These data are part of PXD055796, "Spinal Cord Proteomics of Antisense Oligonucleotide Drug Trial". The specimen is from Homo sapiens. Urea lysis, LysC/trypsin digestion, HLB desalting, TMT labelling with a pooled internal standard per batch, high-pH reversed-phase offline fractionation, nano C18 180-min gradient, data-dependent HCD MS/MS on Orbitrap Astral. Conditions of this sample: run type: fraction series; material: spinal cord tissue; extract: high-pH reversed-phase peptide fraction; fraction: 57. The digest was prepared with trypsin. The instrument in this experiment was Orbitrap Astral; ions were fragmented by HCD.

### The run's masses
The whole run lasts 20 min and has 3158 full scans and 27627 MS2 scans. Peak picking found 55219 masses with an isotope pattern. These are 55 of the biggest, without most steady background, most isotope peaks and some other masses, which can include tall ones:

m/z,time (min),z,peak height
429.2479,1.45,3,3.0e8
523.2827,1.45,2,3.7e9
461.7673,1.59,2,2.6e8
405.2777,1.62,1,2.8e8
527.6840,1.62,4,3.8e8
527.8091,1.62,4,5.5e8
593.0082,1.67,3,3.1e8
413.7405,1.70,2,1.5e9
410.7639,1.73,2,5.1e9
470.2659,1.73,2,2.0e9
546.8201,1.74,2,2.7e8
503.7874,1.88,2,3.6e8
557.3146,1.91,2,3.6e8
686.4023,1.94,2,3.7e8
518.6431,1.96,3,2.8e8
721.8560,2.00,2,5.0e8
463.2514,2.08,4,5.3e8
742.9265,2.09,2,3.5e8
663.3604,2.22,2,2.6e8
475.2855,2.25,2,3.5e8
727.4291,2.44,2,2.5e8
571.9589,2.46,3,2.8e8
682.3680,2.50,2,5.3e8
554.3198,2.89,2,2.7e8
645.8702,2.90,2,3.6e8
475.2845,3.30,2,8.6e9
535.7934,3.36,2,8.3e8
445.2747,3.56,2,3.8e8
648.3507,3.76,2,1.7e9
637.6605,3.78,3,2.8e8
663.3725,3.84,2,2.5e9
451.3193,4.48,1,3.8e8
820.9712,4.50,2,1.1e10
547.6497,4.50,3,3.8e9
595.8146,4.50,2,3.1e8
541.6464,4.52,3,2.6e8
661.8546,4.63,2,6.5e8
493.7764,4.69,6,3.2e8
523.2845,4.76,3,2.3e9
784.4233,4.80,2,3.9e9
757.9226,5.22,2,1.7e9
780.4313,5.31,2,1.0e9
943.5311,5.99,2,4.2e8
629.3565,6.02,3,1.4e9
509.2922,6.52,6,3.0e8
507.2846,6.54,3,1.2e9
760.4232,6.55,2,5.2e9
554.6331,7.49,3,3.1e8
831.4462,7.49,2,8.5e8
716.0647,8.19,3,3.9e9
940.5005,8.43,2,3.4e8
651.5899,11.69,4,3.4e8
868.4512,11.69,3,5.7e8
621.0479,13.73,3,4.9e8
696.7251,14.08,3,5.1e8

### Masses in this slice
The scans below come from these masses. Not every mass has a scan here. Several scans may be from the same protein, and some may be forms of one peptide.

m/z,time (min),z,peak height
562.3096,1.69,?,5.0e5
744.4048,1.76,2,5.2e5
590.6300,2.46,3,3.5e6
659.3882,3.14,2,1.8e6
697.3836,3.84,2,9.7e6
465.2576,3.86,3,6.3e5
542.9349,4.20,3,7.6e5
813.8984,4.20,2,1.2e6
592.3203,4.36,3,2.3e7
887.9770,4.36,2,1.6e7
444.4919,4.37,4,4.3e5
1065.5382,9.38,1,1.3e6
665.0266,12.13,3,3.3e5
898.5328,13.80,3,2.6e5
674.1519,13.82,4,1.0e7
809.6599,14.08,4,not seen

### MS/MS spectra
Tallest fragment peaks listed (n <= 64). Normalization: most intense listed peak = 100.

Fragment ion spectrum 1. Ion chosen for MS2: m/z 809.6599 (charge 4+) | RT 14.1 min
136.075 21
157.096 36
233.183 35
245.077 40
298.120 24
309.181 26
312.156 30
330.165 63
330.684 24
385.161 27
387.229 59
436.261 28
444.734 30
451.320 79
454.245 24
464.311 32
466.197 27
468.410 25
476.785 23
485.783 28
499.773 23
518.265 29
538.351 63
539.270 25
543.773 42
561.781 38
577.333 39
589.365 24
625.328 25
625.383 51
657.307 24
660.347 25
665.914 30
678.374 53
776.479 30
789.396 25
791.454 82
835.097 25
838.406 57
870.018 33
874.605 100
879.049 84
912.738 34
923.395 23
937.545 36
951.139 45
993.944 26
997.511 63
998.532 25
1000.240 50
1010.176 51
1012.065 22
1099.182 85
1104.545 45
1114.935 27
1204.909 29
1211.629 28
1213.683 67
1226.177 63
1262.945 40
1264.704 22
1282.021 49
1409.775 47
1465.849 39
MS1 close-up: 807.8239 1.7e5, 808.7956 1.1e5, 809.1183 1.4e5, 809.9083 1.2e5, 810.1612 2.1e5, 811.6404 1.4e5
Ion assignments:
451.32 → y1
538.35 → y2
625.38 → y3
997.51 → y6
678.37 → b4
791.45 → b5
1104.55 → b8-H2O
Suggested sequence: [+304.2071]-GSQTIDESLSELAEQMTIEENSSK[+304.2071] as its M+1 isotope
Confidence: 90%
Next best: nothing close

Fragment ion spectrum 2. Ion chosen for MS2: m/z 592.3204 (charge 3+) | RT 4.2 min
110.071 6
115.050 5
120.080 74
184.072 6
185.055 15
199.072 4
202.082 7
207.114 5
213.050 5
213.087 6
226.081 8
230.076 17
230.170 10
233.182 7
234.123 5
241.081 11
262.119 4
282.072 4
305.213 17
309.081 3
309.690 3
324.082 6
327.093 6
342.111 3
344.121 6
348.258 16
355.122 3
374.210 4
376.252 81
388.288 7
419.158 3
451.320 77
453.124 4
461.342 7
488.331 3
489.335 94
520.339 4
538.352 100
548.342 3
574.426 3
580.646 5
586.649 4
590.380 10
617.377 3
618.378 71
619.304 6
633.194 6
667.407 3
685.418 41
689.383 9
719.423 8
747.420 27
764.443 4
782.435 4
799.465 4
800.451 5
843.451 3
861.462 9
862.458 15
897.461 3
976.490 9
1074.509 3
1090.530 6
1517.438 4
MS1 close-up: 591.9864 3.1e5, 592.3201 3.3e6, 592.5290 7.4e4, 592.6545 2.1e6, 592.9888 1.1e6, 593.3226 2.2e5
Ion assignments:
451.32 → y1
538.35 → y2
685.42 → y3
799.47 → y4
376.25 → b1
489.34 → b2
618.38 → b3
747.42 → b4
861.46 → b5
976.49 → b6
1090.53 → b7
520.34 → y2-H2O
667.41 → y3-H2O
782.44 → y4-NH3
897.46 → y5-NH3
843.45 → b5-H2O
348.26 → a1
461.34 → a2
590.38 → a3
719.42 → a4
586.65 → p-NH3^3
202.08 → internal NN[+0.9840]-CO
230.08 → internal NN[+0.9840]
234.12 → internal NF-CO
262.12 → internal NF
344.12 → internal NN[+0.9840]N
120.08 → F immonium
305.21 → cleaved tag
Suggested sequence: [+304.2071]-AIEENN[+0.9840]NFSK[+304.2071]
Confidence: 90%
Next best: [+304.2071]-AIEEN[+0.9840]NNFSK[+304.2071], probability 5%
These differ only in where the modification sits.

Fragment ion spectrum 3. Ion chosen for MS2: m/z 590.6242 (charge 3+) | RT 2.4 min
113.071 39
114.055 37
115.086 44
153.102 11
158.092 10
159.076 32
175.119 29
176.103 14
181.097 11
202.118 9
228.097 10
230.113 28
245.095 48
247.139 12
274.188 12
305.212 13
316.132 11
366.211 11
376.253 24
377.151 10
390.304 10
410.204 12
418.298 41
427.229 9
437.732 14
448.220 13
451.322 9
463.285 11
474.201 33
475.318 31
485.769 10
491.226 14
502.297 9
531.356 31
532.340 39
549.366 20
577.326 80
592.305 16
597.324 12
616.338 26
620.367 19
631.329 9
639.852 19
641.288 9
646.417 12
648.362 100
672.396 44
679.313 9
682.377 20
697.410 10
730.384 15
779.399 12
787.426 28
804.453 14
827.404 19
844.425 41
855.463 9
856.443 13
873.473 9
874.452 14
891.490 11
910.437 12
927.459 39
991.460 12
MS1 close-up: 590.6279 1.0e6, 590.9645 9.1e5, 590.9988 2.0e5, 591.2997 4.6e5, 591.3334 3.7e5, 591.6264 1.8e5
Ion assignments:
175.12 → y1
274.19 → y2
502.30 → y4
616.34 → y5
730.38 → y6
844.43 → y7
991.46 → y8
376.25 → b1
463.29 → b2
577.33 → b3
648.36 → b4
779.40 → b5
158.09 → y1-NH3
827.40 → y7-NH3
927.46 → y8-CH4SO
631.33 → b4-NH3
620.37 → a4
305.21 → cleaved tag
Suggested sequence: [+304.2071]-ASNAMM[+15.9949]NNNDLVR
Confidence: 99%
Next best: nothing close

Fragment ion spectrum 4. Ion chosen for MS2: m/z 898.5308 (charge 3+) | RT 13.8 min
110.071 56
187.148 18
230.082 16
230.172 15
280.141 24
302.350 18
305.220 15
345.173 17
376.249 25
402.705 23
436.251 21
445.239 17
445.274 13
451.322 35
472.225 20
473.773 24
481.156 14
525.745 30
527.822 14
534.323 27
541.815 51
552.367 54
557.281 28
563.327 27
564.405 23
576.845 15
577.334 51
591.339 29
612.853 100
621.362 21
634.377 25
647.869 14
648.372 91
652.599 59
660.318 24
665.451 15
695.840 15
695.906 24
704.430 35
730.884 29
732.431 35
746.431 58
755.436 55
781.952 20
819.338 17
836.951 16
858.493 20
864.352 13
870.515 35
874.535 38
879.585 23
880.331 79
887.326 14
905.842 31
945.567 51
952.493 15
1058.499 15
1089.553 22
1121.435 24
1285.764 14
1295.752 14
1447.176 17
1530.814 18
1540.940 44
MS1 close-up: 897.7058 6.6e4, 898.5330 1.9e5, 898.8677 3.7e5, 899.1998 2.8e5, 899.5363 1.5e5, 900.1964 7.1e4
Ion assignments:
451.32 → y1
552.37 → y2
665.45 → y3
879.59 → y5
1285.76 → y9
1540.94 → y12
376.25 → b1
534.32 → b3
591.34 → b4
704.43 → b5
874.54 → b7
945.57 → b8
541.82 → b9^2
577.33 → b10^2
612.85 → b11^2
1295.75 → b12
648.37 → b12^2
755.44 → b14^2
634.38 → y9-H2O^2
445.27 → b2-H2O
695.91 → b13-H2O^2
746.43 → b14-H2O^2
781.95 → b15-H2O^2
280.14 → internal AHA
110.07 → H immonium
Suggested sequence: [+304.2071]-ASAGLLGAHAAAITAYALTLTK[+304.2071]
Confidence: 99%
Next best: nothing close

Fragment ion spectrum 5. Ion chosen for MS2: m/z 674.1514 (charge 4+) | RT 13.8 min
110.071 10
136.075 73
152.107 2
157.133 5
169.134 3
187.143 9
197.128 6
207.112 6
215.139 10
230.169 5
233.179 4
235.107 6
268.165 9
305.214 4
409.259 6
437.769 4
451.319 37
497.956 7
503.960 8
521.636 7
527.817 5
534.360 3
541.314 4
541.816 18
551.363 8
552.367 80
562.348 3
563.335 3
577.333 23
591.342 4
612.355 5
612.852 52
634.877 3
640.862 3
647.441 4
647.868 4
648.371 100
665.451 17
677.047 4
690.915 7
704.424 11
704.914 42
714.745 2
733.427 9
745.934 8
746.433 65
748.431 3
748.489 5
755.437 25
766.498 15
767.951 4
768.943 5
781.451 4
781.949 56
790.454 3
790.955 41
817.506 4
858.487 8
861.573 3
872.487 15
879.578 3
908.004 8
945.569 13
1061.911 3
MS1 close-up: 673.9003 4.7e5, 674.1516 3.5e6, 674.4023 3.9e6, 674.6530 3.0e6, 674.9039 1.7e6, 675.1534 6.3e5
The same neutral mass as scan 4, at another charge and at about the same time. Shared peaks include that scan's b10^2, b11^2, b12^2, b14^2, y1, y2, y3 and y5.
Ion assignments:
451.32 → y1
552.37 → y2
665.45 → y3
766.50 → y4
879.58 → y5
591.34 → b4
704.42 → b5
817.51 → b6
945.57 → b8
541.82 → b9^2
577.33 → b10^2
612.85 → b11^2
648.37 → b12^2
704.91 → b13^2
755.44 → b14^2
790.96 → b15^2
872.49 → b16^2
908.00 → b17^2
534.36 → y2-H2O
647.44 → y3-H2O
748.49 → y4-H2O
861.57 → y5-H2O
634.88 → y9-NH3^2
746.43 → b14-H2O^2
781.95 → b15-H2O^2
187.14 → internal IT-CO
197.13 → internal IT-H2O
207.11 → internal AY-CO
215.14 → internal IT
235.11 → internal AY
110.07 → H immonium
136.08 → Y immonium
305.21 → cleaved tag
Suggested sequence: [+304.2071]-ASAGLLGAHAAAITAYALTLTK[+304.2071]
Confidence: 99%
Next best: nothing close

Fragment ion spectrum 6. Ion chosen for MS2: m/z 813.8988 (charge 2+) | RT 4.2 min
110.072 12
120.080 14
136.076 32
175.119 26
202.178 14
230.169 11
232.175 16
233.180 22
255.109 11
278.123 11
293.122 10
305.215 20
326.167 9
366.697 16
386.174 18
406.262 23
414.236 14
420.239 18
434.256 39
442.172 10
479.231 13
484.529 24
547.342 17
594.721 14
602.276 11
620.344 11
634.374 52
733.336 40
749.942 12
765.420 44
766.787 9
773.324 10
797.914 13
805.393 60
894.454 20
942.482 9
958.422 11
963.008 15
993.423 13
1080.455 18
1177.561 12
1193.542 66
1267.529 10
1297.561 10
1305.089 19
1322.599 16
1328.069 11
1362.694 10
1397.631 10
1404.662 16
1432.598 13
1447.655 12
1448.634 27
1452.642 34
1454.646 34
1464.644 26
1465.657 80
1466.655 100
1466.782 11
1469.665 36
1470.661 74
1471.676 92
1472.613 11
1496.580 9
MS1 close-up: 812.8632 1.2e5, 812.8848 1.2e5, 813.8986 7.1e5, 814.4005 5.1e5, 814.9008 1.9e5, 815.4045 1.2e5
Ion assignments:
175.12 → y1
733.34 → y6
993.42 → y8
1080.46 → y9
1193.54 → y10
434.26 → b1
547.34 → b2
634.37 → b3
765.42 → b4
894.45 → b5
386.17 → y3-NH3
406.26 → a1
805.39 → p-NH3^2
305.22 → cleaved tag
Suggested sequence: [+304.2071]-ELSMEC[+57.0215]GLNNR
Confidence: 99%
Next best: nothing close

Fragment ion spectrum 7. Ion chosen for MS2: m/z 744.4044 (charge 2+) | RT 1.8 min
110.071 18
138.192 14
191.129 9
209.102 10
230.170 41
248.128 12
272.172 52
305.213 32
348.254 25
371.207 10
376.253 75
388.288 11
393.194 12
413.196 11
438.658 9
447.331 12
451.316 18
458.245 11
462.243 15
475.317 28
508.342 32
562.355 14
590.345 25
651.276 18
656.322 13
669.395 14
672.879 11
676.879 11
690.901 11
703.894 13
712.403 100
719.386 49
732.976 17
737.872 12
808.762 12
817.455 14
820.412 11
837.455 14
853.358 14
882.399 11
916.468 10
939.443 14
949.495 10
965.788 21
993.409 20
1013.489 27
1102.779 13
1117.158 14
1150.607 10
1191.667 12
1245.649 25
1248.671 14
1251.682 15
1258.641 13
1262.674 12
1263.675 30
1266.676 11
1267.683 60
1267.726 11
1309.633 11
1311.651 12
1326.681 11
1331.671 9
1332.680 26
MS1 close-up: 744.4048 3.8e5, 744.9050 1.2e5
Ion assignments:
451.32 → y1
508.34 → y2
1013.49 → y6
376.25 → b1
475.32 → b2
590.35 → b3
719.39 → b4
916.47 → b6-CH4SO
348.25 → a1
447.33 → a2
562.36 → a3
712.40 → p-CH4SO^2
305.21 → cleaved tag
Suggested sequence: [+304.2071]-AVDEM[+15.9949]NGK[+304.2071]
Confidence: 99%
Next best: nothing close

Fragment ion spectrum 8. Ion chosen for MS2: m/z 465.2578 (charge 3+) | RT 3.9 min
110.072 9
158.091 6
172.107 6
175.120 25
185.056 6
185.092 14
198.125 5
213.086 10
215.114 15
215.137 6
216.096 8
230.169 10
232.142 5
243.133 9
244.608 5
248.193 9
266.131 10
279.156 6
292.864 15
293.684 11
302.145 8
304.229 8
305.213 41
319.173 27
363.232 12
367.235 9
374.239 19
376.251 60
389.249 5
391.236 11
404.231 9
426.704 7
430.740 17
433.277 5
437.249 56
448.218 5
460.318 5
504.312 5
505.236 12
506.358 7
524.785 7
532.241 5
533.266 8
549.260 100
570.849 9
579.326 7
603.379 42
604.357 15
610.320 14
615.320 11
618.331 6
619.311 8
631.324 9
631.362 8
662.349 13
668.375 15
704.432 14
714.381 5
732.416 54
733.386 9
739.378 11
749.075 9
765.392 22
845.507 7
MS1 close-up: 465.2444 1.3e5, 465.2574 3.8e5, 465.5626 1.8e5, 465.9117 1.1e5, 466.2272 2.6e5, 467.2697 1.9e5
Ion assignments:
175.12 → y1
232.14 → y2
319.17 → y3
448.22 → y4
549.26 → y5
662.35 → y6
376.25 → b1
603.38 → b3
732.42 → b4
845.51 → b5
158.09 → y1-NH3
215.11 → y2-NH3
302.15 → y3-NH3
216.10 → y4-NH3^2
532.24 → y5-NH3
266.13 → y5-H2O^2
704.43 → a4
215.14 → internal IT
243.13 → internal EI
305.21 → cleaved tag
Suggested sequence: [+304.2071]-ALNEITESGR
Confidence: 99%
Next best: nothing close

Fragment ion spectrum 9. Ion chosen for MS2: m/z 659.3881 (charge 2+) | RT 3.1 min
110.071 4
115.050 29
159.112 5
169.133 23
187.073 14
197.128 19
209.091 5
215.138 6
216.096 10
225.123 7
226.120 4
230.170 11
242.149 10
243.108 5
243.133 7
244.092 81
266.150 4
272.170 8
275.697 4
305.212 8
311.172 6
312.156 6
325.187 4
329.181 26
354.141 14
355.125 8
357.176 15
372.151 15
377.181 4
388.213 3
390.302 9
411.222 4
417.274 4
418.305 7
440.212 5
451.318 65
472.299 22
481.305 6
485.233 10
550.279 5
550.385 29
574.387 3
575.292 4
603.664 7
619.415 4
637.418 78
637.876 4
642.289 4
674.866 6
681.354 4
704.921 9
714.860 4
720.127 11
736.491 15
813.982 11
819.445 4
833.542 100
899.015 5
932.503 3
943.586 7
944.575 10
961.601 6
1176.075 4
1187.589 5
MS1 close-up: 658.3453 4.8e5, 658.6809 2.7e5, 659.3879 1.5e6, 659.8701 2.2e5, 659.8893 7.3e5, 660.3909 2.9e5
Ion assignments:
451.32 → y1
550.39 → y2
637.42 → y3
736.49 → y4
833.54 → y5
417.27 → y5^2
961.60 → y6
481.31 → y6^2
115.05 → b2
244.09 → b3
357.18 → b4
485.23 → b5
681.35 → b7
619.42 → y3-H2O
943.59 → y6-H2O
944.58 → y6-NH3
472.30 → y6-H2O^2
216.10 → a3
329.18 → a4
169.13 → internal PV-CO
187.07 → internal GE
197.13 → internal PV
215.14 → internal EI-CO
225.12 → internal EI-H2O
226.12 → internal QP
242.15 → internal IQ
243.13 → internal EI
325.19 → internal QPV
305.21 → cleaved tag
Suggested sequence: GGEIQPVSVK[+304.2071]
Confidence: 99%
Next best: nothing close

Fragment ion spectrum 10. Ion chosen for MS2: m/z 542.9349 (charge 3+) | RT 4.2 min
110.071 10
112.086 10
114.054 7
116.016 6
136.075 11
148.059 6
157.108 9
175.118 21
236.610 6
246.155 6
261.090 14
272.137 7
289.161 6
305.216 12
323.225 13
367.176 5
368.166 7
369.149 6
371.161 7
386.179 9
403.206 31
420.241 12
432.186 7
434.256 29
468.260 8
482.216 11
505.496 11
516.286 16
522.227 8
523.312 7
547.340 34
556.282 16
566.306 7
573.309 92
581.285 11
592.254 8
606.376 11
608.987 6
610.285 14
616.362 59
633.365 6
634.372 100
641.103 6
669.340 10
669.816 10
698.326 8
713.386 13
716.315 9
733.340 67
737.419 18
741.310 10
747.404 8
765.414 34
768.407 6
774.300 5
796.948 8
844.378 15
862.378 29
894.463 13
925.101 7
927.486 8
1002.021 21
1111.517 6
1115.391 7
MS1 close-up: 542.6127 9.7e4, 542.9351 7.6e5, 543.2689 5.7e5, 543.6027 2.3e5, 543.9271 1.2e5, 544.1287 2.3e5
The same neutral mass as scan 6, in a different charge state and at about the same time. The peaks in common include scan 6's b1, b2, b3, b4, b5, y1 and y6.
Ion assignments:
175.12 → y1
289.16 → y2
403.21 → y3
516.29 → y4
573.31 → y5
733.34 → y6
367.18 → y6^2
862.38 → y7
434.26 → b1
547.34 → b2
634.37 → b3
765.41 → b4
894.46 → b5
1111.52 → b7
157.11 → y1-H2O
272.14 → y2-NH3
386.18 → y3-NH3
556.28 → y5-NH3
716.32 → y6-NH3
844.38 → y7-H2O
616.36 → b3-H2O
747.40 → b4-H2O
606.38 → a3
737.42 → a4
261.09 → internal ME
112.09 → R-NH3 immonium
305.22 → cleaved tag
Suggested sequence: [+304.2071]-ELSMEC[+57.0215]GLNNR
Confidence: 99%
Next best: nothing close

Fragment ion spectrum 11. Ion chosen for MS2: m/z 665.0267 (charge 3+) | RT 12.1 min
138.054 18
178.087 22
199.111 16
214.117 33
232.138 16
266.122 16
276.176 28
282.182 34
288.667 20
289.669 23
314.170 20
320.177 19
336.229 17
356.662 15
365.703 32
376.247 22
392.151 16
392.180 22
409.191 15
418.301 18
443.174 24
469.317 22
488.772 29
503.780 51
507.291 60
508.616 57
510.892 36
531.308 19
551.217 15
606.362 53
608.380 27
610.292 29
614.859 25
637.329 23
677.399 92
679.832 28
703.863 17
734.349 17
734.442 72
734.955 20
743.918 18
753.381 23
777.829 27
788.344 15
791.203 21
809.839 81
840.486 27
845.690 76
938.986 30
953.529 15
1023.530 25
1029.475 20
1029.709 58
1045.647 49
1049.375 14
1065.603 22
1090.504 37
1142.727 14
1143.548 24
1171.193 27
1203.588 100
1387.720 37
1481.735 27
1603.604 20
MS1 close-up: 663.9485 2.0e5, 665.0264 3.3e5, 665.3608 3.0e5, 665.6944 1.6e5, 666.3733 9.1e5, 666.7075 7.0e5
Ion assignments:
232.14 → y2
610.29 → y5
1090.50 → y9
1203.59 → y10
1387.72 → y12
376.25 → b1
507.29 → b2
606.36 → b3
677.40 → b4
Suggested sequence: [+304.2071]-AMVALID[-18.0106]VFHQYSGR
Confidence: 80%
Next best: nothing close

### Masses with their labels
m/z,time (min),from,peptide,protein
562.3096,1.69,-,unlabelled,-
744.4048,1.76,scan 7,[+304.2071]-AVDEM[+15.9949]NGK[+304.2071],PABPC1 (or a close relative)
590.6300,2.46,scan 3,[+304.2071]-ASNAMM[+15.9949]NNNDLVR,TMOD1
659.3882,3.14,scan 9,GGEIQPVSVK[+304.2071],HSPE1
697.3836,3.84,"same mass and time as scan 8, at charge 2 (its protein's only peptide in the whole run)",[+304.2071]-ALNEITESGR,ITGB2 (rests on one peptide)
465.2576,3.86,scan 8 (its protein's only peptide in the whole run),[+304.2071]-ALNEITESGR,ITGB2 (rests on one peptide)
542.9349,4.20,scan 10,[+304.2071]-ELSMEC[+57.0215]GLNNR,TSC2
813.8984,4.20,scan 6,[+304.2071]-ELSMEC[+57.0215]GLNNR,TSC2
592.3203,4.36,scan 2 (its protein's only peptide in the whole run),[+304.2071]-AIEENN[+0.9840]NFSK[+304.2071] (site uncertain),STMN1 (or a close relative) (rests on one peptide)
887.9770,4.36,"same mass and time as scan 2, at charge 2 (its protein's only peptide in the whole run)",[+304.2071]-AIEENN[+0.9840]NFSK[+304.2071] (site uncertain),STMN1 (or a close relative) (rests on one peptide)
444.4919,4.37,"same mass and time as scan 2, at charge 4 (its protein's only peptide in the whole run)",[+304.2071]-AIEENN[+0.9840]NFSK[+304.2071] (site uncertain),STMN1 (or a close relative) (rests on one peptide)
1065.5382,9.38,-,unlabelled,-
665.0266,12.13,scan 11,[+304.2071]-AMVALID[-18.0106]VFHQYSGR (uncertain),"S100B, if the peptide is right"
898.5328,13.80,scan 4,[+304.2071]-ASAGLLGAHAAAITAYALTLTK[+304.2071],C4A (or a close relative)
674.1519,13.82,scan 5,[+304.2071]-ASAGLLGAHAAAITAYALTLTK[+304.2071],C4A (or a close relative)
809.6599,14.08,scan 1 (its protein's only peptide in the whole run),[+304.2071]-GSQTIDESLSELAEQMTIEENSSK[+304.2071] as its M+1 isotope,CDK17 (rests on one peptide)